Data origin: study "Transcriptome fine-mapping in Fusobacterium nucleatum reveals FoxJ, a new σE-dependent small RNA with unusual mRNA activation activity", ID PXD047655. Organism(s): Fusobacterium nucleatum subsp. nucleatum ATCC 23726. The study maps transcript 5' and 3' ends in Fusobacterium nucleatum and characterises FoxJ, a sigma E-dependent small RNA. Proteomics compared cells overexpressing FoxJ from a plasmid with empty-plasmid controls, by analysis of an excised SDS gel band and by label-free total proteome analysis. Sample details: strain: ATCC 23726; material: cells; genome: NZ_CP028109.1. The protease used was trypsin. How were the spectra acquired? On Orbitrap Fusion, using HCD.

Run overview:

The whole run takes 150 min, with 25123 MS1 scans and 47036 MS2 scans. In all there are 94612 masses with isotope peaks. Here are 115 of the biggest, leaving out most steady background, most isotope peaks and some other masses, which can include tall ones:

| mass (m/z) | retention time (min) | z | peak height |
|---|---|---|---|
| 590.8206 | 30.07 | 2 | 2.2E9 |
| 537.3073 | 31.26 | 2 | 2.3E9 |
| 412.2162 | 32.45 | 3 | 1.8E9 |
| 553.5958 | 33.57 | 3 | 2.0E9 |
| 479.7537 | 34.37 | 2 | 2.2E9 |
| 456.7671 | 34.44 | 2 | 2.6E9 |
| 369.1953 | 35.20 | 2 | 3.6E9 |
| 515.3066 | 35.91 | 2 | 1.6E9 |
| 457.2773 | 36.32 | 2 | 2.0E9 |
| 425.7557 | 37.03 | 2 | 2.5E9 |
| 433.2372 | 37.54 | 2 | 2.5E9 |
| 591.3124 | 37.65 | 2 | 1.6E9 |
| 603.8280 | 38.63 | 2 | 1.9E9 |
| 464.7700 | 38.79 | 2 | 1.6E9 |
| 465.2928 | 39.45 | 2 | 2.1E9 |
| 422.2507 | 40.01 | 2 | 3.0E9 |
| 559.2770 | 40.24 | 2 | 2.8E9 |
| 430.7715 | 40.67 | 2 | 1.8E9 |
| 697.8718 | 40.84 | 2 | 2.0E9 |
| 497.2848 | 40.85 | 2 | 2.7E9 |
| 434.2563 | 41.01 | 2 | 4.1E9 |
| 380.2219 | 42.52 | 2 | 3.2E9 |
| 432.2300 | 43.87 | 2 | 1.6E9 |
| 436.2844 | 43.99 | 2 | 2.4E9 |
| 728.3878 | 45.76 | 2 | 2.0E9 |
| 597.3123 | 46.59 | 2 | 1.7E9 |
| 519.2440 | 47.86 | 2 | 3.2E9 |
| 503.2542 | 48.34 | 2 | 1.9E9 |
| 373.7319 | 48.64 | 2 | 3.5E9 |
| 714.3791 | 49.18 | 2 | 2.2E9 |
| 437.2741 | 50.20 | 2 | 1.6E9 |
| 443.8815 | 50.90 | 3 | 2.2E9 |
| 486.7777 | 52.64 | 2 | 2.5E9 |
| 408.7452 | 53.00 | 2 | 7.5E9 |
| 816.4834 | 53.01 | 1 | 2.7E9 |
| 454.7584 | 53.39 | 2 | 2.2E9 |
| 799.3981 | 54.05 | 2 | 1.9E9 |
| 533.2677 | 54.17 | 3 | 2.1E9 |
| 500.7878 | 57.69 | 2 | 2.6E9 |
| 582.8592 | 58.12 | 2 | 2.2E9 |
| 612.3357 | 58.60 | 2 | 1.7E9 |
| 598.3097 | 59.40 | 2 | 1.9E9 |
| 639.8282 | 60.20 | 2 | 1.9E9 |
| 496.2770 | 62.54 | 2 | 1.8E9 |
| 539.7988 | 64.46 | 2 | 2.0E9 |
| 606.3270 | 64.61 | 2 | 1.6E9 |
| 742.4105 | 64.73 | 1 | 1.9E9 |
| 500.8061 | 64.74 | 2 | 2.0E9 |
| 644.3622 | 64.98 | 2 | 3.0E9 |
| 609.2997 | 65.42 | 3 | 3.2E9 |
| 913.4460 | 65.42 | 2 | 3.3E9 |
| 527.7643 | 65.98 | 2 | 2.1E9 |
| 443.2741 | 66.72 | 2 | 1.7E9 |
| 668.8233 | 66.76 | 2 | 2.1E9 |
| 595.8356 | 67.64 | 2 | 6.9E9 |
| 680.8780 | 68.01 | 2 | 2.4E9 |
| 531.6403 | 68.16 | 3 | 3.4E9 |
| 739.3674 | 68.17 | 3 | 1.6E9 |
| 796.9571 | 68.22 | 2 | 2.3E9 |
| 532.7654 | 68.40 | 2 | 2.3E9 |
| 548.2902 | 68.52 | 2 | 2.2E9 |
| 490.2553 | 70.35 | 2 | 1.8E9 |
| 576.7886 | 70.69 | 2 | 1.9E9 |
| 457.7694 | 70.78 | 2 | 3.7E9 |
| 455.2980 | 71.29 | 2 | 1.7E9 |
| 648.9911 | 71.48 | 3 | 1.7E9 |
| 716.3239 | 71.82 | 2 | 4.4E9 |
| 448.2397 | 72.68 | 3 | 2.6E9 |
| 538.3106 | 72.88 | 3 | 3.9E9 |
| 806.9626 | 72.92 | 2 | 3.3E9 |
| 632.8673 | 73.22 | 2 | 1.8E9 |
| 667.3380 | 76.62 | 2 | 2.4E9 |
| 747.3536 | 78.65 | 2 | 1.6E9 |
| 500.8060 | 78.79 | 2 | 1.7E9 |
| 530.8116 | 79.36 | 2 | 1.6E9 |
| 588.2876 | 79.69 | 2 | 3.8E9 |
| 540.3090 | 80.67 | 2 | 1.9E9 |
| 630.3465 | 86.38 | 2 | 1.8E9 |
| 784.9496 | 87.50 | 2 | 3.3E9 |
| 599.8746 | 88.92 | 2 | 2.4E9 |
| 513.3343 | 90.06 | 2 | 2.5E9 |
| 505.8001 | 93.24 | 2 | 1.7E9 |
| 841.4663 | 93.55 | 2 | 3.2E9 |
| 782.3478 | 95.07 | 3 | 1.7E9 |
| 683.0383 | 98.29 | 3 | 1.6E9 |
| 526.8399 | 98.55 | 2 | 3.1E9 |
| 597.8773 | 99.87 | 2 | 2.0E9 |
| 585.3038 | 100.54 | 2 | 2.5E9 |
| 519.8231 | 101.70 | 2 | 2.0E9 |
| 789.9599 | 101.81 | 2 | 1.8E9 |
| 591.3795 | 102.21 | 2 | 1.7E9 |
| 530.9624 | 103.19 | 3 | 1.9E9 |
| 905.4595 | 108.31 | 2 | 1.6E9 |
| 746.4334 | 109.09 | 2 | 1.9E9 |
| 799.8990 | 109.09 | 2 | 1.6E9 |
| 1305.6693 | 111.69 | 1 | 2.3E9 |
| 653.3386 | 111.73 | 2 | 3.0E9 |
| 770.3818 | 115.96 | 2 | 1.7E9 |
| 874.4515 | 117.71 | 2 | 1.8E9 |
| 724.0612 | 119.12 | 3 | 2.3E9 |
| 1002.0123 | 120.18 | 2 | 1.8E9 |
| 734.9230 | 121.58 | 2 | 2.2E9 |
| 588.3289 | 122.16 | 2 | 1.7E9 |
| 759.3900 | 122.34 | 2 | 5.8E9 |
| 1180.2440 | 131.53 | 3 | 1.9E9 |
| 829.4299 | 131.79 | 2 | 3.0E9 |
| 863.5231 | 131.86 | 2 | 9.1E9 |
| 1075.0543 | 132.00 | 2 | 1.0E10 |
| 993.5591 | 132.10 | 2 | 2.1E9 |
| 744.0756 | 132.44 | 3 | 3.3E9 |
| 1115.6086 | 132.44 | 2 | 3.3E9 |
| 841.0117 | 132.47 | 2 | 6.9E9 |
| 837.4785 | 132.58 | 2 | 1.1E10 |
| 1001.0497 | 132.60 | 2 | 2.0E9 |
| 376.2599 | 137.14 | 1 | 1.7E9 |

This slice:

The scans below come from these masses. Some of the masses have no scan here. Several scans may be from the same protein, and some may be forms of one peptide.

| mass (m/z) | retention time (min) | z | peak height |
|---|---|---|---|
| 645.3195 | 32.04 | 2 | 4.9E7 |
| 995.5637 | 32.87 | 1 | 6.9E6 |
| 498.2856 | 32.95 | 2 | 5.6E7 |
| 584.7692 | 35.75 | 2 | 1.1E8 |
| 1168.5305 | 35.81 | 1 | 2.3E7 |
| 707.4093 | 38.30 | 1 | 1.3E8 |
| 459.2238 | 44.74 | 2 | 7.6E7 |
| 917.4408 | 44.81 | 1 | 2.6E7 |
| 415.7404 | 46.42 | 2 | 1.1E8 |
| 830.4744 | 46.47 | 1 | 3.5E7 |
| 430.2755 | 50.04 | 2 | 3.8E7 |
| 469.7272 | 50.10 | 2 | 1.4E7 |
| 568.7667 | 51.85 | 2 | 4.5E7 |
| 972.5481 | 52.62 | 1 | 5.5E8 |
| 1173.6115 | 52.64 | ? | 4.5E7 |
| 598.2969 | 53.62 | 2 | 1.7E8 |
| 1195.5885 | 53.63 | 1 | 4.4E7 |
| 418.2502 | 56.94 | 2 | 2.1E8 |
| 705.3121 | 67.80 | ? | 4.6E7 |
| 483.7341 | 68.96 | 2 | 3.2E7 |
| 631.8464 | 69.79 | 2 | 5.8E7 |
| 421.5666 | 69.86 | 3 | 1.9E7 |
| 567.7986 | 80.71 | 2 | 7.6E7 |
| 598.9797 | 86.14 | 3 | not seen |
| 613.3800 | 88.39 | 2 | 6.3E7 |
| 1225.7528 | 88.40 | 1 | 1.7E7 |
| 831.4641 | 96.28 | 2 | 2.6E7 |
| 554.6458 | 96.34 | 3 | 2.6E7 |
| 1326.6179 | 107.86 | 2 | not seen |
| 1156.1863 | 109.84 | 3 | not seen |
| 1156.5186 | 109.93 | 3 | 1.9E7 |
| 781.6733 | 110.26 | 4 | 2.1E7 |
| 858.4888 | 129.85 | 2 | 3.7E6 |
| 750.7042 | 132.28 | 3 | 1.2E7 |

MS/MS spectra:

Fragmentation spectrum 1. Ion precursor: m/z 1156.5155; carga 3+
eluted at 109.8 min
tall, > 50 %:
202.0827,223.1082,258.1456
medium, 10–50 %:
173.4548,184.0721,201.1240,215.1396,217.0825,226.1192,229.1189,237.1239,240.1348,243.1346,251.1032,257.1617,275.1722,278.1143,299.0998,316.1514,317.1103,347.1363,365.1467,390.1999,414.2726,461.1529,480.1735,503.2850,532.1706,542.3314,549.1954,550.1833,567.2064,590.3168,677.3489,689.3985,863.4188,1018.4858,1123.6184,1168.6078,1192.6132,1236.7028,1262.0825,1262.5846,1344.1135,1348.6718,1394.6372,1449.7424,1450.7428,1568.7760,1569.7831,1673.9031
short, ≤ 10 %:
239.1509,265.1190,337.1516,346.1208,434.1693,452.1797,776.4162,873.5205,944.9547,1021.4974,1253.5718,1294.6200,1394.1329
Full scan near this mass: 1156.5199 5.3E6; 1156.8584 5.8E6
Labelled peaks:
* 275.1722 = y2 +QK
* 390.1999 = y3 +D
* 503.2850 = y4 +L
* 590.3168 = y5 +S
* 677.3489 = y6 +S
* 776.4162 = y7 +V
* 944.9547 = y16++
* 1018.4858 = y17++ +F
* 1262.5846 = y22++
* 1344.1135 = y23++ +Y
* 1394.6372 = y24++ +T
* 251.1032 = b2 +SY
* 365.1467 = b3 +N
* 452.1797 = b4 +S
* 567.2064 = b5 +D
* 257.1617 = y2-H2O
* 258.1456 = y2-NH3
* 1253.5718 = y22-H2O++
* 347.1363 = b3-H2O
* 434.1693 = b4-H2O
* 549.1954 = b5-H2O
* 550.1833 = b5-NH3
* 223.1082 = a2
* 337.1516 = a3
* 184.0721 = int. NS-H2O
* 201.1240 = int. SL
* 202.0827 = int. NS
* 215.1396 = int. IT
* 217.0825 = int. SE
* 229.1189 = int. DI
* 237.1239 = int. TY-CO
* 265.1190 = int. TY
* 278.1143 = int. YN
* 299.0998 = int. NSD-H2O
* 316.1514 = int. SDI
* 317.1103 = int. NSD
* 480.1735 = int. YNSD
Putative IDs:
1) SYNSDITYGTNSEFGFDYLRDN(+0.98)MVSSLDQK - 30%
2) SYNSDITYGTN(+0.98)SEFGFDYLRDNMVSSLDQK - 10%
3) something else - 60%
The peaks do not settle the modification site.
From: Protein translocase subunit SecA (secA, Q8RI93), if the peptide is right

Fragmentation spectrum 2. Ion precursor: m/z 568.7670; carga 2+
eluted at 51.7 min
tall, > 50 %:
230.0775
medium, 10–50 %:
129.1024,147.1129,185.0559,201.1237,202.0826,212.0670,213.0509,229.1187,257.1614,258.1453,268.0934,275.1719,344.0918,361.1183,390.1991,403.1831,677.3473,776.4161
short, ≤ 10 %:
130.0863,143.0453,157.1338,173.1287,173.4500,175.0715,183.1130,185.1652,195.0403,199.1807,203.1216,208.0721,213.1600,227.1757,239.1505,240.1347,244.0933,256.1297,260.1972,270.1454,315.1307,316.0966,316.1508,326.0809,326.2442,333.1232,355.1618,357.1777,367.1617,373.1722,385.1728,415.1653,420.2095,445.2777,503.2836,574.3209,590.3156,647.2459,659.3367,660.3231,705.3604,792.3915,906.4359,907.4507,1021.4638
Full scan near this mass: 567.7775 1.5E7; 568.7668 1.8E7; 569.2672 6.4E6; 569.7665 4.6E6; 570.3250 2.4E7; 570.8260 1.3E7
Labelled peaks:
* 147.1129 = y1 +K
* 275.1719 = y2 +Q
* 390.1991 = y3 +D
* 503.2836 = y4 +L
* 590.3156 = y5 +S
* 677.3473 = y6 +S
* 776.4161 = y7 +V
* 907.4507 = y8 +M
* 230.0775 = b2 +DN
* 361.1183 = b3 +M
* 129.1024 = y1-H2O
* 130.0863 = y1-NH3
* 257.1614 = y2-H2O
* 258.1453 = y2-NH3
* 373.1722 = y3-NH3
* 659.3367 = y6-H2O
* 660.3231 = y6-NH3
* 212.0670 = b2-H2O
* 213.0509 = b2-NH3
* 344.0918 = b3-NH3
* 202.0826 = a2
* 333.1232 = a3
* 173.1287 = int. SL-CO
* 175.0715 = int. SS
* 183.1130 = int. SL-H2O
* 201.1237 = int. SL
* 244.0933 = int. DQ
* 316.1508 = int. SLD
* 357.1777 = int. LDQ
* 403.1831 = int. SSLD
Putative IDs:
1) DNMVSSLDQK - 99%
From: Protein translocase subunit SecA (secA, Q8RI93)
Probable co-eluting peptide: LDNSMENAIK/2 at m/z 567.78, with b2 229.1187, y2 260.1972, y4 445.2777, y5 574.3209, y6 705.3604, y7 792.3915, y8 906.4359, y9 1021.4638

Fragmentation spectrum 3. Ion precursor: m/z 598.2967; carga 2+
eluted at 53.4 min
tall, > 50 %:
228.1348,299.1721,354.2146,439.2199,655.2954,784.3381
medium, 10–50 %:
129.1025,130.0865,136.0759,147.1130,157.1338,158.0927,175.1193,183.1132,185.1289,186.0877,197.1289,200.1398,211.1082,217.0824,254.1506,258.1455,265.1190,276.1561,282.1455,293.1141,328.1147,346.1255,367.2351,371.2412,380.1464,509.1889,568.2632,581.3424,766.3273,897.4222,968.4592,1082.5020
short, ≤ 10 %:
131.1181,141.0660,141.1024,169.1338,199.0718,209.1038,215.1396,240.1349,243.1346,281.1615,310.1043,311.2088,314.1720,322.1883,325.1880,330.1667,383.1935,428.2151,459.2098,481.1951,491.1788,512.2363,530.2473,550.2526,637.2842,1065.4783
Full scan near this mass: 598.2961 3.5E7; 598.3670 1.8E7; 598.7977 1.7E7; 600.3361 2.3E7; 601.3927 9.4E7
Labelled peaks:
* 147.1130 = y1 +K
* 276.1561 = y2 +E
* 439.2199 = y3 +Y
* 568.2632 = y4 +E
* 655.2954 = y5 +S
* 784.3381 = y6 +E
* 897.4222 = y7 +L
* 968.4592 = y8 +A
* 1082.5020 = y9 +N
* 228.1348 = b2 +IN
* 299.1721 = b3 +A
* 129.1025 = y1-H2O
* 130.0865 = y1-NH3
* 258.1455 = y2-H2O
* 550.2526 = y4-H2O
* 637.2842 = y5-H2O
* 766.3273 = y6-H2O
* 1065.4783 = y9-NH3
* 211.1082 = b2-NH3
* 281.1615 = b3-H2O
* 282.1455 = b3-NH3
* 200.1398 = a2
* 157.1338 = int. AL-CO
* 158.0927 = int. NA-CO
* 185.1289 = int. AL
* 186.0877 = int. NA
* 199.0718 = int. ES-H2O
* 215.1396 = int. LE-CO
* 217.0824 = int. ES
* 243.1346 = int. LE
* 265.1190 = int. EY-CO
* 293.1141 = int. EY
* 314.1720 = int. ALE
* 328.1147 = int. ESE-H2O
* 330.1667 = int. LES
* 346.1255 = int. ESE
* 380.1464 = int. SEY
* 428.2151 = int. NALE
* 459.2098 = int. LESE
* 509.1889 = int. ESEY
* 136.0759 = imm. Y
Putative IDs:
1) INALESEYEK - 99%
From: Protein translocase subunit SecA (secA, Q8RI93)

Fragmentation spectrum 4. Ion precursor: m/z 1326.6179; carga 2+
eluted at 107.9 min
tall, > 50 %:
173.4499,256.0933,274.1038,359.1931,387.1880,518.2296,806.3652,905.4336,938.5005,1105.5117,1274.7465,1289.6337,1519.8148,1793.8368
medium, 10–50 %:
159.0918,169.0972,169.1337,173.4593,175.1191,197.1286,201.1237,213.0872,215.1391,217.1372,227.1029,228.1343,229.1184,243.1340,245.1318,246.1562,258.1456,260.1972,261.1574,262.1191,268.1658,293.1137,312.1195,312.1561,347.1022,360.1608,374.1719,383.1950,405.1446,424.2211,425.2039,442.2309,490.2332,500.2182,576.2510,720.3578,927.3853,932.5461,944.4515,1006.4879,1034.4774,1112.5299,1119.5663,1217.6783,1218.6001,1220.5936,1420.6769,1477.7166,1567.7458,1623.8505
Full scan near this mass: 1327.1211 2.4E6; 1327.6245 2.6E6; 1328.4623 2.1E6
Labelled peaks:
* 806.3652 = y7
* 905.4336 = y8 +V
* 1034.4774 = y9 +E
* 1105.5117 = y10 +A
* 1218.6001 = y11 +L
* 1289.6337 = y12 +A
* 1420.6769 = y13 +M
* 1567.7458 = y14 +F
* 1793.8368 = y16 +PE
* 274.1038 = b3 +GTD
* 387.1880 = b4 +I
* 518.2296 = b5 +M
* 258.1456 = y2-H2O
* 256.0933 = b3-H2O
* 500.2182 = b5-H2O
* 359.1931 = a4
* 490.2332 = a5
* 228.1343 = int. LGG
* 360.1608 = int. DIM
* 374.1719 = int. PEF
* 576.2510 = int. PEFMA
Putative IDs:
1) GTDIMLGGNPEFMALAEVGSRDDEK - 99%
From: a variant or close relative of Protein translocase subunit SecA (secA, Q8RI93)

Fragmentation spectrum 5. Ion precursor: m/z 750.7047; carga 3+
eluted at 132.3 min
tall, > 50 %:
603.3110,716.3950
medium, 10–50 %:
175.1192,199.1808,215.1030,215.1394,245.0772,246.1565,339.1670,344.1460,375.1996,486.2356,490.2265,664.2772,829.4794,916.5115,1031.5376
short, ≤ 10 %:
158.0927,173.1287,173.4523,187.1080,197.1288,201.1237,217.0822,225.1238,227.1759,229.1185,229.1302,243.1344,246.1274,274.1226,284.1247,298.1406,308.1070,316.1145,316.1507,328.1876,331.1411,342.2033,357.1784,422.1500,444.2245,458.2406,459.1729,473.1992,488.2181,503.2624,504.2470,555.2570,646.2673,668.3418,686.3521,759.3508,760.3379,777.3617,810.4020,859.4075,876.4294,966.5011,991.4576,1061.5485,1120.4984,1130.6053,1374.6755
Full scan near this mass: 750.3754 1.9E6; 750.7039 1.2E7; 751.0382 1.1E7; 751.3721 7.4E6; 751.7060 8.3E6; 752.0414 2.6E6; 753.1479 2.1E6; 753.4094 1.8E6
Labelled peaks:
* 175.1192 = y1 +R
* 246.1565 = y2 +A
* 375.1996 = y3 +E
* 490.2265 = y4 +D
* 603.3110 = y5 +I
* 716.3950 = y6 +L
* 829.4794 = y7 +I
* 916.5115 = y8 +S
* 1031.5376 = y9 +D
* 1130.6053 = y10 +V
* 1374.6755 = y12 +DE
* 243.1344 = b2 +EL
* 357.1784 = b3 +N
* 504.2470 = b4 +F
* 664.2772 = b5 +C(+57.02)
* 777.3617 = b6 +I
* 876.4294 = b7 +V
* 991.4576 = b8 +D
* 1120.4984 = b9 +E
* 158.0927 = y1-NH3
* 229.1302 = y2-NH3
* 473.1992 = y4-NH3
* 225.1238 = b2-H2O
* 339.1670 = b3-H2O
* 486.2356 = b4-H2O
* 646.2673 = b5-H2O
* 759.3508 = b6-H2O
* 760.3379 = b6-NH3
* 859.4075 = b7-NH3
* 215.1394 = a2
* 173.1287 = int. SI-CO
* 187.1080 = int. VD-CO
* 199.1808 = int. IL-CO
* 201.1237 = int. SI
* 215.1030 = int. VD
* 217.0822 = int. DE-CO
* 227.1759 = int. IL
* 229.1185 = int. EV
* 245.0772 = int. DE
* 246.1274 = int. C(+57.02)I-CO
* 274.1226 = int. C(+57.02)I
* 298.1406 = int. DSI-H2O
* 308.1070 = int. FC(+57.02)
* 316.1145 = int. DEA
* 316.1507 = int. DSI
* 328.1876 = int. IVD
* 342.2033 = int. LID
* 344.1460 = int. VDE
* 422.1500 = int. NFC(+57.02)
* 459.1729 = int. DEVD
* 488.2181 = int. C(+57.02)IVD
Putative IDs:
1) ELNFC(+57.02)IVDEVDSILIDEAR - 99%
From: Protein translocase subunit SecA (secA, Q8RI93)

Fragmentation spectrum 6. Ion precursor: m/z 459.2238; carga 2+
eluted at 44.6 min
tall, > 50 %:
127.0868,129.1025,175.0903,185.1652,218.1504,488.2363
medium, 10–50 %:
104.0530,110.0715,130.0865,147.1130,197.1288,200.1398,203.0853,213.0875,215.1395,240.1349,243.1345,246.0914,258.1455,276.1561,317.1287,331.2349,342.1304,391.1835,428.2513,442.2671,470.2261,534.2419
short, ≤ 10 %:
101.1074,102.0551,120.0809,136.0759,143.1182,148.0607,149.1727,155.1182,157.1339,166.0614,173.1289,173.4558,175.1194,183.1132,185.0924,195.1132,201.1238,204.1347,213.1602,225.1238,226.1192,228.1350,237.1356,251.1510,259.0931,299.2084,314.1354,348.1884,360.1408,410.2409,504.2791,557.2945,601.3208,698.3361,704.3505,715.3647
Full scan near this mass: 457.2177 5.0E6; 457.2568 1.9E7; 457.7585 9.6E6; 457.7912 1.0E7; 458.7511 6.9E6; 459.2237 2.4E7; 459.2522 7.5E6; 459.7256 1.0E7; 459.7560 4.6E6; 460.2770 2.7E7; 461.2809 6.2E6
Labelled peaks:
* 147.1130 = y1 +K
* 276.1561 = y2 +E
* 391.1835 = y3 +D
* 488.2363 = y4 +P
* 601.3208 = y5 +I
* 715.3647 = y6 +N
* 203.0853 = b2 +AM
* 317.1287 = b3 +N
* 129.1025 = y1-H2O
* 130.0865 = y1-NH3
* 258.1455 = y2-H2O
* 470.2261 = y4-H2O
* 698.3361 = y6-NH3
* 175.0903 = a2
* 342.1304 = int. PDE
* 101.1074 = imm. K
* 102.0551 = imm. E
* 104.0530 = imm. M
Putative IDs:
1) AMNIPDEK - 99%
From: Protein translocase subunit SecA (secA, Q8RI93)

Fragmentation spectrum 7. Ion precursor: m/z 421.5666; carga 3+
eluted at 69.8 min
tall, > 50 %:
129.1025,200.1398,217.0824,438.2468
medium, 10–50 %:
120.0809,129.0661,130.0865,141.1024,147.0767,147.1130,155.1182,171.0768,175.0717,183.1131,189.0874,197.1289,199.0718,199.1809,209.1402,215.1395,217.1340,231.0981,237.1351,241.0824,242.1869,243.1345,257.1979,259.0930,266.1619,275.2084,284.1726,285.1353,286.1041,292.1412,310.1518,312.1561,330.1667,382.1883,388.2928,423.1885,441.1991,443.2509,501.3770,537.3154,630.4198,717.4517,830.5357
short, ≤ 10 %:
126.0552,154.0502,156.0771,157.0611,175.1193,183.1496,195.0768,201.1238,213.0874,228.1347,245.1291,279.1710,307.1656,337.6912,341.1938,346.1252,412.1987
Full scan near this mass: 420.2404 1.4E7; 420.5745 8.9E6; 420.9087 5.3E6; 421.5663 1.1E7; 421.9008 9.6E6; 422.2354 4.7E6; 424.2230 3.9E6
Labelled peaks:
* 147.1130 = y1 +K
* 275.2084 = y2 +K
* 388.2928 = y3 +L
* 501.3770 = y4 +L
* 630.4198 = y5 +E
* 717.4517 = y6 +S
* 830.5357 = y7 +L
* 175.0717 = b2 +SS
* 129.1025 = y1-H2O
* 130.0865 = y1-NH3
* 257.1979 = y2-H2O
* 157.0611 = b2-H2O
* 286.1041 = b3-H2O
* 147.0767 = a2
* 312.1561 = int. ELS-H2O
* 330.1667 = int. ELS
* 346.1252 = int. SEE
* 443.2509 = int. LSEL
Putative IDs:
1) SSEELSELLKK - 99%
From: Protein translocase subunit SecA (secA, Q8RI93)

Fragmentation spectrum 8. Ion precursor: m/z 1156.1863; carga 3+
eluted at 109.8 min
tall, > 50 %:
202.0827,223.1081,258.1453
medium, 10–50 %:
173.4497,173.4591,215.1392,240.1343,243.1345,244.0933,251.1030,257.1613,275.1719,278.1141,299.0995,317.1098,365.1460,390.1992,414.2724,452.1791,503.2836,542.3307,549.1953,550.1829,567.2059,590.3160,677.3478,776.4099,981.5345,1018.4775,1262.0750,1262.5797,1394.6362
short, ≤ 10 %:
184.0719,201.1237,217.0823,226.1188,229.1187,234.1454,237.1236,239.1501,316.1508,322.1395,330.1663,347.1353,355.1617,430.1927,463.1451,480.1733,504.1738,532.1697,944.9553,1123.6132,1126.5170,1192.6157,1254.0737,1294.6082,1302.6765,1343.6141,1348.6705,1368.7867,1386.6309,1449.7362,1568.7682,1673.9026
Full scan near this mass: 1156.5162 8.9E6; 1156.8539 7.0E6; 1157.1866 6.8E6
Compared with scan 2, this peptide measures about 2330.02 Da heavier. Shared peaks include that scan's y2, y3, y4, y5, y6 and y7.
Labelled peaks:
* 275.1719 = y2 +QK
* 390.1992 = y3 +D
* 503.2836 = y4 +L
* 590.3160 = y5 +S
* 677.3478 = y6 +S
* 776.4099 = y7 +V
* 1568.7682 = y13
* 1262.0750 = y22++
* 1343.6141 = y23++ +Y
* 251.1030 = b2 +SY
* 365.1460 = b3 +N
* 452.1791 = b4 +S
* 567.2059 = b5 +D
* 257.1613 = y2-H2O
* 258.1453 = y2-NH3
* 347.1353 = b3-H2O
* 549.1953 = b5-H2O
* 550.1829 = b5-NH3
* 223.1081 = a2
* 184.0719 = int. NS-H2O
* 201.1237 = int. SL
* 202.0827 = int. NS
* 215.1392 = int. IT
* 217.0823 = int. SE
* 229.1187 = int. DI
* 244.0933 = int. DQ
* 278.1141 = int. YN
* 299.0995 = int. NSD-H2O
* 316.1508 = int. SDI
* 317.1098 = int. NSD
* 322.1395 = int. TYG
* 330.1663 = int. DIT
* 430.1927 = int. NSDI
* 480.1733 = int. YNSD
* 1262.5797 = y22++ 13C
Putative IDs:
1) SYNSDITYGTNSEFGFDYLRDNMVSSLDQK - 90%
From: Protein translocase subunit SecA (secA, Q8RI93)

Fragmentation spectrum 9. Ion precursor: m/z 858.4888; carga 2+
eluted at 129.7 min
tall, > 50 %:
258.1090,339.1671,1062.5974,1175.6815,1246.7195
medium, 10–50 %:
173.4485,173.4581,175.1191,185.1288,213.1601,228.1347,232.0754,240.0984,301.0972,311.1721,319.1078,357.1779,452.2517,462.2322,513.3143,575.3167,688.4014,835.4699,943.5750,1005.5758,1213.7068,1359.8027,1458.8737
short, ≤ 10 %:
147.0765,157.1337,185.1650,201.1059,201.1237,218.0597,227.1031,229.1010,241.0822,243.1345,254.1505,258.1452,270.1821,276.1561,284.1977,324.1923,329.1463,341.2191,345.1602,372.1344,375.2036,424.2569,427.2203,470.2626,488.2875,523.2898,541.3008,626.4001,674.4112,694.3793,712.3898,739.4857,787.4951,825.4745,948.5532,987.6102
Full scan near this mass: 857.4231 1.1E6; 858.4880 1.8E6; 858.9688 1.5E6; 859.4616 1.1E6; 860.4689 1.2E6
Labelled peaks:
* 175.1191 = y1 +R
* 462.2322 = y4 +GTE
* 575.3167 = y5 +L
* 688.4014 = y6 +I
* 835.4699 = y7 +F
* 948.5532 = y8 +L
* 1005.5758 = y9 +G
* 1062.5974 = y10 +G
* 1175.6815 = y11 +L
* 1246.7195 = y12 +A
* 1359.8027 = y13 +L
* 1458.8737 = y14 +V
* 258.1090 = b2 +EQ
* 357.1779 = b3 +V
* 470.2626 = b4 +L
* 541.3008 = b5 +A
* 240.0984 = b2-H2O
* 241.0822 = b2-NH3
* 339.1671 = b3-H2O
* 452.2517 = b4-H2O
* 523.2898 = b5-H2O
* 694.3793 = b7-NH3
* 157.1337 = int. LA-CO
* 185.1288 = int. LA
* 185.1650 = int. VL-CO
* 213.1601 = int. VL
* 228.1347 = int. QV
* 284.1977 = int. VLA
* 341.2191 = int. QVL
* 375.2036 = int. GGLF
Putative IDs:
1) EQVLALGGLFILGTER - 99%
From: Protein translocase subunit SecA (secA, Q8RI93)

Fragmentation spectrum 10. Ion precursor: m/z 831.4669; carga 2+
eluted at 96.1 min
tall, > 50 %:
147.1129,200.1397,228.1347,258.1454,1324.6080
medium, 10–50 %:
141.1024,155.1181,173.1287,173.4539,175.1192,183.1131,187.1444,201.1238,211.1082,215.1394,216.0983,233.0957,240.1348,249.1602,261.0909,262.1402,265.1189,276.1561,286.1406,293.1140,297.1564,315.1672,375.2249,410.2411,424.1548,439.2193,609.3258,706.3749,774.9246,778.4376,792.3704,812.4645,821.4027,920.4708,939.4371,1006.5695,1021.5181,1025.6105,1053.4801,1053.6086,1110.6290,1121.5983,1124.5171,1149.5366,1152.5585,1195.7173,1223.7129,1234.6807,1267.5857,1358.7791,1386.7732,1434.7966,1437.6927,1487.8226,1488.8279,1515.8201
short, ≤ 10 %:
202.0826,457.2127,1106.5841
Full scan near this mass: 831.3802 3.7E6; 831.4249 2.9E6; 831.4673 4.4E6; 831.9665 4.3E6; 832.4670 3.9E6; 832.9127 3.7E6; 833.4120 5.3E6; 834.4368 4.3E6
Labelled peaks:
* 147.1129 = y1 +K
* 276.1561 = y2 +E
* 439.2193 = y3 +Y
* 609.3258 = y5 +GL
* 1006.5695 = y8 +RIQ
* 1121.5983 = y9 +D
* 1234.6807 = y10 +I
* 1434.7966 = y12 +SI
* 774.9246 = y13++ +N
* 228.1347 = b2 +IN
* 315.1672 = b3 +S
* 812.4645 = b7
* 1053.6086 = b9 +IQ
* 1110.6290 = b10 +G
* 1223.7129 = b11 +L
* 1386.7732 = b12 +Y
* 1515.8201 = b13 +E
* 258.1454 = y2-H2O
* 211.1082 = b2-NH3
* 297.1564 = b3-H2O
* 410.2411 = b4-H2O
* 200.1397 = a2
* 1025.6105 = a9
* 1195.7173 = a11
* 1358.7791 = a12
* 1487.8226 = a13
* 173.1287 = int. SI-CO
* 183.1131 = int. SI-H2O
* 201.1238 = int. SI
* 202.0826 = int. NS
* 265.1189 = int. YE-CO
* 293.1140 = int. YE
* 1488.8279 = a13 13C
Putative IDs:
1) INSIIDRIQGLYEK - 99%
From: Protein translocase subunit SecA (secA, Q8RI93)

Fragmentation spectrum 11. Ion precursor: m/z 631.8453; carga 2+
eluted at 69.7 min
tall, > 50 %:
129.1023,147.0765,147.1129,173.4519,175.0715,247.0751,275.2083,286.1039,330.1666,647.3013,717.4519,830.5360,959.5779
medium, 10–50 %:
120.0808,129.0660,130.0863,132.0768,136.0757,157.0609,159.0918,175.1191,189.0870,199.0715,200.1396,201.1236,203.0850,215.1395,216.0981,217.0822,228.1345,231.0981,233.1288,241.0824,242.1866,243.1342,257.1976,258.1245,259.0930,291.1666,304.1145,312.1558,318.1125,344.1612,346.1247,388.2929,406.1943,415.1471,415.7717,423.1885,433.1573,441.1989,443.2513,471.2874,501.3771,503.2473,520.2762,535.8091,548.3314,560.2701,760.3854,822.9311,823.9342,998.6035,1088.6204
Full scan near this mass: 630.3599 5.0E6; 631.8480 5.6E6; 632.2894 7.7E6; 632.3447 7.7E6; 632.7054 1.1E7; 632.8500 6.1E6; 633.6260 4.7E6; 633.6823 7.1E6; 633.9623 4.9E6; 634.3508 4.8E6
Same neutral mass as scan 7, in a different charge state and at about the same time. Recurring here: scan 7's b2, y1, y2, y3, y4, y6 and y7.
Labelled peaks:
* 147.1129 = y1 +K
* 275.2083 = y2 +K
* 388.2929 = y3 +L
* 501.3771 = y4 +L
* 717.4519 = y6 +SE
* 830.5360 = y7 +L
* 415.7717 = y7++
* 959.5779 = y8 +E
* 1088.6204 = y9 +E
* 175.0715 = b2 +SS
* 304.1145 = b3 +E
* 433.1573 = b4 +E
* 129.1023 = y1-H2O
* 130.0863 = y1-NH3
* 257.1976 = y2-H2O
* 471.2874 = y8-H2O++
* 535.8091 = y9-H2O++
* 157.0609 = b2-H2O
* 286.1039 = b3-H2O
* 415.1471 = b4-H2O
* 147.0765 = a2
* 189.0870 = int. SE-CO
* 199.0715 = int. SE-H2O
* 201.1236 = int. LS
* 215.1395 = int. EL-CO
* 217.0822 = int. SE
* 231.0981 = int. EE-CO
* 241.0824 = int. EE-H2O
* 242.1866 = int. LK
* 243.1342 = int. EL
* 259.0930 = int. EE
* 312.1558 = int. ELS-H2O
* 330.1666 = int. ELS
* 346.1247 = int. SEE
* 443.2513 = int. LSEL
Putative IDs:
1) SSEELSELLKK - 99%
From: Protein translocase subunit SecA (secA, Q8RI93)

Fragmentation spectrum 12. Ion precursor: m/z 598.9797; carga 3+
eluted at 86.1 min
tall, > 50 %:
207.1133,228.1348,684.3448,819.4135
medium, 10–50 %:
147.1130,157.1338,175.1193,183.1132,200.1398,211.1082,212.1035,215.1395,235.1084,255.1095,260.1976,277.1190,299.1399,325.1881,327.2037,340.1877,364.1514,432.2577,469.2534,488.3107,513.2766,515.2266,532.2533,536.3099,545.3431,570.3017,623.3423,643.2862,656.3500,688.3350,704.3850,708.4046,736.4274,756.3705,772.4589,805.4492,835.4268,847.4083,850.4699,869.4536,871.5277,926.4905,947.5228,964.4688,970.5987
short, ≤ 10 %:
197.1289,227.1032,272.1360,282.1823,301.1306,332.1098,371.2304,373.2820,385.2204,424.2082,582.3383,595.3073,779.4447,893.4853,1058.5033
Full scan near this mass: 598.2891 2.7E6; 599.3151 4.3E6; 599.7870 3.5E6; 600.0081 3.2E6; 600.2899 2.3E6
Labelled peaks:
* 147.1130 = y1 +K
* 469.2534 = y4 +HQG
* 582.3383 = y5 +L
* 301.1306 = b2 +HY
* 515.2266 = b4 +DV
* 643.2862 = b5 +Q
* 756.3705 = b6 +L
* 869.4536 = b7 +I
Putative IDs:
1) HYDVQLIGGMVLHQGK - 90%
From: Protein translocase subunit SecA (secA, Q8RI93)
Probable co-eluting peptide: DRLQGNYPNLSFEIK/3 at m/z 598.65, with y2 260.1976, b2 272.1360, b3 385.2204, b4 513.2766, y4 536.3099, b5 570.3017, y5 623.3423, b6 684.3448, y6 736.4274, b7 847.4083, y7 850.4699, y8 947.5228, b9 1058.5033

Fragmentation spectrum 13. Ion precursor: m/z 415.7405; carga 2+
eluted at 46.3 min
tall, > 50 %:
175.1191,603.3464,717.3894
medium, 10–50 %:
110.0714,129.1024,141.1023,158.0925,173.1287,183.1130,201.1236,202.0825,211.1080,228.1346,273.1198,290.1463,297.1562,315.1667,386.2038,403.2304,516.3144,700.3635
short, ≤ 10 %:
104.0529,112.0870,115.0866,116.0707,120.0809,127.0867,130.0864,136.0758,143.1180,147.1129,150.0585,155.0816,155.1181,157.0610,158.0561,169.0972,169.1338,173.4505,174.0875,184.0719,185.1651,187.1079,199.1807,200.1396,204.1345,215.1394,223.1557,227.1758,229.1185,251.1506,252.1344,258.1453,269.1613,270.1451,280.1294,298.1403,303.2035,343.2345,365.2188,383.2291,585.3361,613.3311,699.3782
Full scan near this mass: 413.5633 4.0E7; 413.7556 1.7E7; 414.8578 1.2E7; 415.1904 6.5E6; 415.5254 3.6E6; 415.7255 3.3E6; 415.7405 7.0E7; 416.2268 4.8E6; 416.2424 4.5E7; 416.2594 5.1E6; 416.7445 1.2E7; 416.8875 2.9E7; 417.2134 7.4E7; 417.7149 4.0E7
Relative to scan 10, the neutral mass is about 831.45 Da lighter. Recurring here: that scan's b2 and b3. Shifted by that mass: scan 10's y8 to 175.1191 (y1 here), y9 to 290.1463 (y2 here), y10 to 403.2304 (y3 here), y12 to 603.3464 (y5 here).
Labelled peaks:
* 175.1191 = y1 +R
* 290.1463 = y2 +D
* 403.2304 = y3 +I
* 516.3144 = y4 +I
* 603.3464 = y5 +S
* 717.3894 = y6 +N
* 228.1346 = b2 +IN
* 315.1667 = b3 +S
* 158.0925 = y1-NH3
* 273.1198 = y2-NH3
* 386.2038 = y3-NH3
* 585.3361 = y5-H2O
* 699.3782 = y6-H2O
* 700.3635 = y6-NH3
* 211.1080 = b2-NH3
* 297.1562 = b3-H2O
* 298.1403 = b3-NH3
* 200.1396 = a2
* 173.1287 = int. SI-CO
* 174.0875 = int. NS-CO
* 183.1130 = int. SI-H2O
* 184.0719 = int. NS-H2O
* 199.1807 = int. II-CO
* 201.1236 = int. SI
* 202.0825 = int. NS
* 227.1758 = int. II
* 229.1185 = int. ID
* 112.0870 = imm. R-NH3
Putative IDs:
1) INSIIDR - 99%
From: Protein translocase subunit SecA (secA, Q8RI93)

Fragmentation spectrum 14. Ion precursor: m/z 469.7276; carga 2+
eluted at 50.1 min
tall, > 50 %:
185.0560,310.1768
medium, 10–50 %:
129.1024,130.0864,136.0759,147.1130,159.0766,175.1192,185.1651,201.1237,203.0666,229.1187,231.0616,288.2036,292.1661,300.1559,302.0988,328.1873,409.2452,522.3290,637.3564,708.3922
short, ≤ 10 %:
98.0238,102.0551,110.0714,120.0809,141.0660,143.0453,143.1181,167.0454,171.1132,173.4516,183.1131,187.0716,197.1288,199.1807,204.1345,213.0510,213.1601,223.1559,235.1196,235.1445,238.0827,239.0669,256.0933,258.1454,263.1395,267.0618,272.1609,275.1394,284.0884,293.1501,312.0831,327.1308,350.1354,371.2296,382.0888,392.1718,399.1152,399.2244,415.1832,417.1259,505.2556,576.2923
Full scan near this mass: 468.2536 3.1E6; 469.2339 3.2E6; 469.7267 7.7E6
Labelled peaks:
* 147.1130 = y1 +K
* 310.1768 = y2 +Y
* 409.2452 = y3 +V
* 522.3290 = y4 +L
* 637.3564 = y5 +D
* 708.3922 = y6 +A
* 231.0616 = b2 +DD
* 302.0988 = b3 +A
* 417.1259 = b4 +D
* 129.1024 = y1-H2O
* 130.0864 = y1-NH3
* 292.1661 = y2-H2O
* 293.1501 = y2-NH3
* 213.0510 = b2-H2O
* 284.0884 = b3-H2O
* 399.1152 = b4-H2O
* 203.0666 = a2
* 159.0766 = int. DA-CO
* 185.1651 = int. LV-CO
* 187.0716 = int. DA
* 201.1237 = int. DL-CO
* 213.1601 = int. LV
* 229.1187 = int. DL
* 235.1445 = int. VY-CO
* 263.1395 = int. VY
* 300.1559 = int. ADL
* 328.1873 = int. DLV
* 399.2244 = int. ADLV
* 415.1832 = int. DADL
* 136.0759 = imm. Y
Putative IDs:
1) DDADLVYK - 99%
From: Protein translocase subunit SecA (secA, Q8RI93)

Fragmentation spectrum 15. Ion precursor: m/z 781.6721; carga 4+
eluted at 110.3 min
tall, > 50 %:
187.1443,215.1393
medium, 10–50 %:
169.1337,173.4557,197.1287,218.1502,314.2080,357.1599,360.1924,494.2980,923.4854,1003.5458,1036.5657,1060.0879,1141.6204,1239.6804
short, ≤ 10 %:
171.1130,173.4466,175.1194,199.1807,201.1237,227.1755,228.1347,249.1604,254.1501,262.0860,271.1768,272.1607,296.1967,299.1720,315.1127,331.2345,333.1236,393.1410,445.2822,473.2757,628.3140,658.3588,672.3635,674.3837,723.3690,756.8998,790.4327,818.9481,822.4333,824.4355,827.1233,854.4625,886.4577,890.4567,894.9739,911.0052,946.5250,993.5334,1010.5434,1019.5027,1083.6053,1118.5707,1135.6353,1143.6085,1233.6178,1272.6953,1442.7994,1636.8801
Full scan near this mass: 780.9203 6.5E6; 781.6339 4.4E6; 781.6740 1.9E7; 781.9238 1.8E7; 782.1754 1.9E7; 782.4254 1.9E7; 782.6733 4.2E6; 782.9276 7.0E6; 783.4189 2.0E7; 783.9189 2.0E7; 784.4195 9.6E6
Labelled peaks:
* 218.1502 = y2 +AK
* 331.2345 = y3 +L
* 494.2980 = y4 +Y
* 723.3690 = y6 +ND
* 822.4333 = y7 +V
* 923.4854 = y8 +T
* 1036.5657 = y9 +I
* 1135.6353 = y10 +V
* 1272.6953 = y11 +H
* 1442.7994 = y13 +GI
* 790.4327 = y14++ +H
* 1636.8801 = y15 +G
* 818.9481 = y15++
* 854.4625 = y16++ +A
* 911.0052 = y17++ +L
* 946.5250 = y18++ +A
* 1003.5458 = y19++ +N
* 1060.0879 = y20++ +L
* 1141.6204 = y21++ +Y
* 1239.6804 = y23++ +PV
* 215.1393 = b2 +TL
* 314.2080 = b3 +V
* 201.1237 = y2-NH3
* 197.1287 = b2-H2O
* 296.1967 = b3-H2O
* 628.3140 = b6-H2O
* 824.4355 = b8-H2O
* 187.1443 = a2
* 171.1130 = int. VA
* 228.1347 = int. LN
* 254.1501 = int. VAT-H2O
* 262.0860 = int. TC(+57.02)
* 272.1607 = int. VAT
* 299.1720 = int. LNA
* 315.1127 = int. ATC(+57.02)-H2O
* 333.1236 = int. ATC(+57.02)
* 357.1599 = int. C(+57.02)PV
* 360.1924 = int. PVY
* 393.1410 = int. NDY
* 473.2757 = int. PVYL
* 658.3588 = int. PVYLNA
Putative IDs:
1) TLVATC(+57.02)PVYLNALAGHGIHVITVNDYLAK - 99%
From: a variant or close relative of Protein translocase subunit SecA (secA, Q8RI93)

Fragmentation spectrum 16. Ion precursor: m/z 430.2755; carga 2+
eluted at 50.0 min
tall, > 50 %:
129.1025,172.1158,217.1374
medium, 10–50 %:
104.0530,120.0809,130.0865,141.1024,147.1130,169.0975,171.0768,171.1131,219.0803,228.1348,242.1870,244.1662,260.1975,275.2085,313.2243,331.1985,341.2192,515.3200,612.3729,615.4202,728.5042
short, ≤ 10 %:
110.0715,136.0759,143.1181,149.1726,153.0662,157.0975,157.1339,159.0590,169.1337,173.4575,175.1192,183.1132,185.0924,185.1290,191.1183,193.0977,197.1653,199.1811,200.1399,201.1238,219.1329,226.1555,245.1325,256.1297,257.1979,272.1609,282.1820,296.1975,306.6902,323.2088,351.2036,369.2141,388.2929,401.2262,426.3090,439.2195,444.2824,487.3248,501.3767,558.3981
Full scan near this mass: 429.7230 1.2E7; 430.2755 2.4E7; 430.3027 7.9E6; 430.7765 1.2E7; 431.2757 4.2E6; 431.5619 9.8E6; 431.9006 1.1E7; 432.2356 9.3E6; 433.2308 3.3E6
Labelled peaks:
* 147.1130 = y1 +K
* 275.2085 = y2 +K
* 388.2929 = y3 +L
* 501.3767 = y4 +L
* 558.3981 = y5 +G
* 615.4202 = y6 +G
* 728.5042 = y7 +I
* 245.1325 = b2 +MI
* 129.1025 = y1-H2O
* 130.0865 = y1-NH3
* 257.1979 = y2-H2O
* 217.1374 = a2
* 228.1348 = int. IGG
* 341.2192 = int. IGGL
* 104.0530 = imm. M
Putative IDs:
1) MIGGLLKK - 99%
From: a variant or close relative of Protein translocase subunit SecA (secA, Q8RI93)

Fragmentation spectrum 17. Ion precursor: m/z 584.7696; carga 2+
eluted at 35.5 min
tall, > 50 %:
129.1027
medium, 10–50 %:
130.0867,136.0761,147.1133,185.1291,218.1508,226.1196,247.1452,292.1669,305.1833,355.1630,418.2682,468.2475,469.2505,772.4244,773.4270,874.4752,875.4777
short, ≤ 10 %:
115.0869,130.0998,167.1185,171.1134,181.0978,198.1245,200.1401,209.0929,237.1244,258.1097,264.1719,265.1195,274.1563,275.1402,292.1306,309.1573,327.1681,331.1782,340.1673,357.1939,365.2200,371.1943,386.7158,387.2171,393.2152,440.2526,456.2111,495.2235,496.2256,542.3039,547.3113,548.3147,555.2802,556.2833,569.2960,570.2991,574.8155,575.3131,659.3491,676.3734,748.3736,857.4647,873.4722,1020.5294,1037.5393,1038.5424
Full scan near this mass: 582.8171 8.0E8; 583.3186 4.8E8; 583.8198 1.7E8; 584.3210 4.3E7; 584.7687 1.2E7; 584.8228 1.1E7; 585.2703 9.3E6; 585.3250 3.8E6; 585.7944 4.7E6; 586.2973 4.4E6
Labelled peaks:
* 147.1133 = y1 +K
* 748.3736 = y6
* 292.1306 = b2 +YQ
* 129.1027 = y1-H2O
* 130.0867 = y1-NH3
* 136.0761 = imm. Y
Putative IDs:
1) YQEQC(+57.02)AIEK - 90%
From: a variant or close relative of Protein translocase subunit SecA (secA, Q8RI93)

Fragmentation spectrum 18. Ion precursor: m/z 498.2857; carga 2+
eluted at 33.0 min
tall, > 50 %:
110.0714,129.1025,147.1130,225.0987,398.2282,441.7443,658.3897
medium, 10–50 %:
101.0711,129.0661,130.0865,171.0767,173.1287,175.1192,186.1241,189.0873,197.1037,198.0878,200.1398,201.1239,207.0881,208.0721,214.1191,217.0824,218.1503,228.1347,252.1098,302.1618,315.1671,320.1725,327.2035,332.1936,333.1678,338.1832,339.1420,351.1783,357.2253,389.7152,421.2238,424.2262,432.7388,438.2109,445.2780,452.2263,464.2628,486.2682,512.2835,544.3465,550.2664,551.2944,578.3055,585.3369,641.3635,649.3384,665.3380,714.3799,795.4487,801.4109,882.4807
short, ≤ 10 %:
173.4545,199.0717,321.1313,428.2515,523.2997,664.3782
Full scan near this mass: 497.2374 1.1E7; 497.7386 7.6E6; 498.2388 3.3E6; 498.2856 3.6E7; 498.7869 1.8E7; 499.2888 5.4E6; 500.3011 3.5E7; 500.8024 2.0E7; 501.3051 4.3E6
Labelled peaks:
* 147.1130 = y1 +K
* 218.1503 = y2 +A
* 332.1936 = y3 +N
* 445.2780 = y4 +L
* 544.3465 = y5 +V
* 658.3897 = y6 +N
* 795.4487 = y7 +H
* 398.2282 = y7++
* 882.4807 = y8 +S
* 441.7443 = y8++
* 201.1239 = b2 +IS
* 338.1832 = b3 +H
* 452.2263 = b4 +N
* 551.2944 = b5 +V
* 664.3782 = b6 +L
* 389.7152 = b7++ +N
* 129.1025 = y1-H2O
* 130.0865 = y1-NH3
* 200.1398 = y2-H2O
* 315.1671 = y3-NH3
* 428.2515 = y4-NH3
* 641.3635 = y6-NH3
* 432.7388 = y8-H2O++
* 320.1725 = b3-H2O
* 173.1287 = a2
* 523.2997 = a5
* 186.1241 = int. NV-CO
* 197.1037 = int. SH-CO
* 207.0881 = int. SH-H2O
* 214.1191 = int. NV
* 225.0987 = int. SH
* 228.1347 = int. LN
* 252.1098 = int. HN
* 321.1313 = int. SHN-H2O
* 327.2035 = int. NVL
* 339.1420 = int. SHN
* 351.1783 = int. HNV
* 438.2109 = int. SHNV
* 464.2628 = int. HNVL
* 110.0714 = imm. H
Putative IDs:
1) ISHNVLNAK - 99%
From: a variant or close relative of Protein translocase subunit SecA (secA, Q8RI93)

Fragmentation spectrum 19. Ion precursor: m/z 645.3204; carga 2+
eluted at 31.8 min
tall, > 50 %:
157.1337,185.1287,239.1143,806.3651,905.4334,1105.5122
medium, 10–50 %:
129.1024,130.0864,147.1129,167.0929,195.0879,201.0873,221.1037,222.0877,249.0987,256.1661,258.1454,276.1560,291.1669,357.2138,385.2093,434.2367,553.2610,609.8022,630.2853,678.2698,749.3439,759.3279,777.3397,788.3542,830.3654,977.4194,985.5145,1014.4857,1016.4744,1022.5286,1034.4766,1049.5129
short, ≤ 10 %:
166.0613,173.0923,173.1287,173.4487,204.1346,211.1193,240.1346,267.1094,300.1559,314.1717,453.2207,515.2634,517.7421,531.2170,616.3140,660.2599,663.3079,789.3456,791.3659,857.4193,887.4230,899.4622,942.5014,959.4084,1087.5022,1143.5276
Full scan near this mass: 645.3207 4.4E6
Against scan 4, the neutral mass is about 1362.59 Da lighter. Shared peaks include scan 4's y7, y8, y9 and y10.
Labelled peaks:
* 147.1129 = y1 +K
* 276.1560 = y2 +E
* 749.3439 = y6
* 806.3651 = y7 +G
* 905.4334 = y8 +V
* 453.2207 = y8++
* 1034.4766 = y9 +E
* 517.7421 = y9++
* 1105.5122 = y10 +A
* 553.2610 = y10++
* 609.8022 = y11++ +L
* 185.1287 = b2 +AL
* 256.1661 = b3 +A
* 385.2093 = b4 +E
* 899.4622 = b9
* 1014.4857 = b10 +D
* 1143.5276 = b11 +E
* 129.1024 = y1-H2O
* 130.0864 = y1-NH3
* 258.1454 = y2-H2O
* 788.3542 = y7-H2O
* 789.3456 = y7-NH3
* 887.4230 = y8-H2O
* 1016.4744 = y9-H2O
* 1087.5022 = y10-H2O
* 157.1337 = a2
* 357.2138 = a4
* 173.0923 = int. AE-CO
* 201.0873 = int. AE
* 300.1559 = int. AEV
* 314.1717 = int. LAE
Putative IDs:
1) ALAEVGSRDDEK - 99%
From: a variant or close relative of Protein translocase subunit SecA (secA, Q8RI93)

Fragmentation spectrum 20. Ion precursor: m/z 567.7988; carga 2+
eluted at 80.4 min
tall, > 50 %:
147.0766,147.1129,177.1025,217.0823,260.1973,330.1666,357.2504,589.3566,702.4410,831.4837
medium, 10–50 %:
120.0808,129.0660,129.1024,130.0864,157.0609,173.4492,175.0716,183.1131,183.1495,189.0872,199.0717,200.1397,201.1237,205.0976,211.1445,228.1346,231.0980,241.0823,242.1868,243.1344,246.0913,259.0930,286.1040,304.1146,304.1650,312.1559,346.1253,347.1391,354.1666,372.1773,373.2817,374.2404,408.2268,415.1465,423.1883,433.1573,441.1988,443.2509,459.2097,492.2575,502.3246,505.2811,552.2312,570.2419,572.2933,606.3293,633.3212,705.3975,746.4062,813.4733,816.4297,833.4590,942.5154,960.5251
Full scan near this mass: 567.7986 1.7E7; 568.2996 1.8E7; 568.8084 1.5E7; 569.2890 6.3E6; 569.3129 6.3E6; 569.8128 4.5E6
Against scan 11, the neutral mass is about 128.09 Da lighter. Shared peaks include that scan's b2, b3, b4 and y1. Moved by the same mass: that scan's y3 to 260.1973 (y2 here), y4 to 373.2817 (y3 here), y6 to 589.3566 (y5 here), y7 to 702.4410 (y6 here), y8 to 831.4837 (y7 here).
Labelled peaks:
* 147.1129 = y1 +K
* 260.1973 = y2 +L
* 373.2817 = y3 +L
* 502.3246 = y4 +E
* 589.3566 = y5 +S
* 702.4410 = y6 +L
* 831.4837 = y7 +E
* 960.5251 = y8 +E
* 175.0716 = b2 +SS
* 304.1146 = b3 +E
* 433.1573 = b4 +E
* 129.1024 = y1-H2O
* 130.0864 = y1-NH3
* 242.1868 = y2-H2O
* 813.4733 = y7-H2O
* 942.5154 = y8-H2O
* 157.0609 = b2-H2O
* 286.1040 = b3-H2O
* 415.1465 = b4-H2O
* 147.0766 = a2
* 183.1131 = int. LS-H2O
* 189.0872 = int. SE-CO
* 199.0717 = int. SE-H2O
* 201.1237 = int. LS
* 217.0823 = int. SE
* 231.0980 = int. EE-CO
* 241.0823 = int. EE-H2O
* 243.1344 = int. EL
* 259.0930 = int. EE
* 312.1559 = int. ELS-H2O
* 330.1666 = int. ELS
* 346.1253 = int. SEE
* 354.1666 = int. EEL-H2O
* 372.1773 = int. EEL
* 443.2509 = int. LSEL
* 459.2097 = int. SEEL
Putative IDs:
1) SSEELSELLK - 99%
From: Protein translocase subunit SecA (secA, Q8RI93)

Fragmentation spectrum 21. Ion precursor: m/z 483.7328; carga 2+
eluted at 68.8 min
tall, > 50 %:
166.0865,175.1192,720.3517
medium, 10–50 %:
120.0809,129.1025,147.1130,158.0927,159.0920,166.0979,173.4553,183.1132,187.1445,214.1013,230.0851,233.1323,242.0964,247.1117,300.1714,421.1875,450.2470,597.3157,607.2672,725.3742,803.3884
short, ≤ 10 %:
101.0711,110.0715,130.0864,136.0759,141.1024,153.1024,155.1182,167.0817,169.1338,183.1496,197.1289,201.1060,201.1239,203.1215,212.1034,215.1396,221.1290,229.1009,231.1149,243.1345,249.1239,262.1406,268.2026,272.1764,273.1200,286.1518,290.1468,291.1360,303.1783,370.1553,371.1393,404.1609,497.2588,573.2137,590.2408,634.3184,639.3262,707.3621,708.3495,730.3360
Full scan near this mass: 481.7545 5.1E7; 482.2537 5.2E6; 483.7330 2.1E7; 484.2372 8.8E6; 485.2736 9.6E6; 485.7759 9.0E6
Labelled peaks:
* 175.1192 = y1 +R
* 290.1468 = y2 +D
* 421.1875 = y3 +M
* 607.2672 = y4 +W
* 720.3517 = y5 +I
* 247.1117 = b2 +VM(+15.99)
* 158.0927 = y1-NH3
* 273.1200 = y2-NH3
* 404.1609 = y3-NH3
* 590.2408 = y4-NH3
* 803.3884 = y6-CH4SO
* 183.1132 = b2-CH4SO
* 229.1009 = b2-H2O
* 159.0920 = imm. W
Putative IDs:
1) VM(+15.99)IWMDR - 99%
From: Protein translocase subunit SecA (secA, Q8RI93)

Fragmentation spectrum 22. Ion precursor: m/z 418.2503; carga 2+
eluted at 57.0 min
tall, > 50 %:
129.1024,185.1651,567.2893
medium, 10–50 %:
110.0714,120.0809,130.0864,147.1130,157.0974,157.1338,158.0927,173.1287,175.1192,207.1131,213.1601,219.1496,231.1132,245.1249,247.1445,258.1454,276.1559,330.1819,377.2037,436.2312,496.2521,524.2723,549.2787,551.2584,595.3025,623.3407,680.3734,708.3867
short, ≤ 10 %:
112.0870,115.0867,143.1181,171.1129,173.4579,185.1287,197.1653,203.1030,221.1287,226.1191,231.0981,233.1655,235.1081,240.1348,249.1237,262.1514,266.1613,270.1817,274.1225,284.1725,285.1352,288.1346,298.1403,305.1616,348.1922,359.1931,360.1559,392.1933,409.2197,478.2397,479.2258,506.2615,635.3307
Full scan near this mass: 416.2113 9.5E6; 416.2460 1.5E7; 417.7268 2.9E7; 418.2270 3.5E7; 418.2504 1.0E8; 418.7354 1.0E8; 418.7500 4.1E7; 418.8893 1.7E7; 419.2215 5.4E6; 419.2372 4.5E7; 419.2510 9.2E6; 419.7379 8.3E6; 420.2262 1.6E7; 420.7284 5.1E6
Labelled peaks:
* 147.1130 = y1 +K
* 276.1559 = y2 +E
* 377.2037 = y3 +T
* 524.2723 = y4 +F
* 623.3407 = y5 +V
* 213.1601 = b2 +VI
* 129.1024 = y1-H2O
* 130.0864 = y1-NH3
* 258.1454 = y2-H2O
* 359.1931 = y3-H2O
* 506.2615 = y4-H2O
* 185.1651 = a2
* 330.1819 = int. VFT-H2O
* 348.1922 = int. VFT
* 120.0809 = imm. F
Putative IDs:
1) VIVFTEK - 99%
From: Protein translocase subunit SecA (secA, Q8RI93)
Probable co-eluting peptide: GVIASFSR/2 at m/z 418.73, with b2 157.0974, y1 175.1192, y2 262.1514, b3 270.1817, y3 409.2197, y4 496.2521, y5 567.2893, y6 680.3734

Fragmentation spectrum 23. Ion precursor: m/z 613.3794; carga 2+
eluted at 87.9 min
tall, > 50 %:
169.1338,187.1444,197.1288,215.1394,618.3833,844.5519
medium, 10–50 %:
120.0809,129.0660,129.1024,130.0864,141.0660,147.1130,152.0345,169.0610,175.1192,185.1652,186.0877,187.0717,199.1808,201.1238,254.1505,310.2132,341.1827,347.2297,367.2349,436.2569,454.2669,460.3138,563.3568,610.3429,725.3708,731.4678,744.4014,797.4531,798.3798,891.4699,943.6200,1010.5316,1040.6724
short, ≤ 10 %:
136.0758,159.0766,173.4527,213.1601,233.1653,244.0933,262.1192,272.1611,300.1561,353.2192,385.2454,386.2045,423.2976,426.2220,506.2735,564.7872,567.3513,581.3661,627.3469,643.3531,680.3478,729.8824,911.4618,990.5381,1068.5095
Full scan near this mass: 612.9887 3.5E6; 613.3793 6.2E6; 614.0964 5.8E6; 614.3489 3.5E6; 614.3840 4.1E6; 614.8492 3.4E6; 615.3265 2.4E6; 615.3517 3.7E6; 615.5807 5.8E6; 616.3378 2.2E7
Labelled peaks:
* 147.1130 = y1 +K
* 347.2297 = y3 +SI
* 460.3138 = y4 +I
* 618.3833 = y6 +GT
* 731.4678 = y7 +I
* 844.5519 = y8 +L
* 943.6200 = y9 +V
* 1040.6724 = y10 +P
* 186.0877 = b2 +GQ
* 129.1024 = y1-H2O
* 130.0864 = y1-NH3
* 169.0610 = b2-NH3
* 254.1505 = int. IGT-H2O
* 272.1611 = int. IGT
* 310.2132 = int. PVL
* 385.2454 = int. LIGT
* 423.2976 = int. PVLI
* 581.3661 = int. PVLIGT
Putative IDs:
1) GQPVLIGTISIK - 99%
From: a variant or close relative of Protein translocase subunit SecA (secA, Q8RI93)
Probable co-eluting peptide: TIIFNEEVFTGRPADK/3 at m/z 612.99, with b2 215.1394, y6 643.3531, y7 744.4014, y8 891.4699, y9 990.5381

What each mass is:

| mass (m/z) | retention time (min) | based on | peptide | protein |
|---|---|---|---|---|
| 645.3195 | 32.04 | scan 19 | ALAEVGSRDDEK | a variant or close relative of secA |
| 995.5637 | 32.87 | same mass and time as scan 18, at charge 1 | ISHNVLNAK | a variant or close relative of secA |
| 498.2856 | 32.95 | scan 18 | ISHNVLNAK | a variant or close relative of secA |
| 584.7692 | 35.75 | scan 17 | YQEQC(+57.02)AIEK | a variant or close relative of secA |
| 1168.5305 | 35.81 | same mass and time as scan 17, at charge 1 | YQEQC(+57.02)AIEK | a variant or close relative of secA |
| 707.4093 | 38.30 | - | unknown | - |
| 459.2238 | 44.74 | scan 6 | AMNIPDEK | secA |
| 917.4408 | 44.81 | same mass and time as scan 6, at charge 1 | AMNIPDEK | secA |
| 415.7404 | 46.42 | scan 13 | INSIIDR | secA |
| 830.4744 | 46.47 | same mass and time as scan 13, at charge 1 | INSIIDR | secA |
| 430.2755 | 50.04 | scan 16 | MIGGLLKK | a variant or close relative of secA |
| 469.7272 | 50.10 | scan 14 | DDADLVYK | secA |
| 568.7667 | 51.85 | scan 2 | DNMVSSLDQK | secA |
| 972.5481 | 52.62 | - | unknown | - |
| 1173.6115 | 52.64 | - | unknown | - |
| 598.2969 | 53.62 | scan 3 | INALESEYEK | secA |
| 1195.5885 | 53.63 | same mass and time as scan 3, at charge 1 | INALESEYEK | secA |
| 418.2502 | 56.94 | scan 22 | VIVFTEK | secA |
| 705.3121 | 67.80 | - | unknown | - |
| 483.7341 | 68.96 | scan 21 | VM(+15.99)IWMDR | secA |
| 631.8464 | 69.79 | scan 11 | SSEELSELLKK | secA |
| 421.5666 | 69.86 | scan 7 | SSEELSELLKK | secA |
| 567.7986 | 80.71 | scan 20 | SSEELSELLK | secA |
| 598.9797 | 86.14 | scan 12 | HYDVQLIGGMVLHQGK | secA |
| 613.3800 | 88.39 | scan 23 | GQPVLIGTISIK | a variant or close relative of secA |
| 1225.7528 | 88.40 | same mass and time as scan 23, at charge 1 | GQPVLIGTISIK | a variant or close relative of secA |
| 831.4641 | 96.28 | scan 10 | INSIIDRIQGLYEK | secA |
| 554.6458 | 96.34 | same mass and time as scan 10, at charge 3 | INSIIDRIQGLYEK | secA |
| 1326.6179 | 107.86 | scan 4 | GTDIMLGGNPEFMALAEVGSRDDEK | a variant or close relative of secA |
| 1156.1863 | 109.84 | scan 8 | SYNSDITYGTNSEFGFDYLRDNMVSSLDQK | secA |
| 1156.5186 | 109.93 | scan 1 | SYNSDITYGTNSEFGFDYLRDN(+0.98)MVSSLDQK (only a guess) | secA, if the peptide is right |
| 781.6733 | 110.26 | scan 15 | TLVATC(+57.02)PVYLNALAGHGIHVITVNDYLAK | a variant or close relative of secA |
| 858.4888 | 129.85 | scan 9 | EQVLALGGLFILGTER | secA |
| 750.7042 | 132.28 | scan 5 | ELNFC(+57.02)IVDEVDSILIDEAR | secA |

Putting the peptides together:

- Scans 2, 3, 4, 5, 6, 7, 8, 9, 10, 11, 12, 13, 14, 15, 16, 17, 18, 19, 20, 21, 22 and 23: 21 peptides of Protein translocase subunit SecA (secA, Q8RI93) or of its close relatives. Scan 1 may belong here too.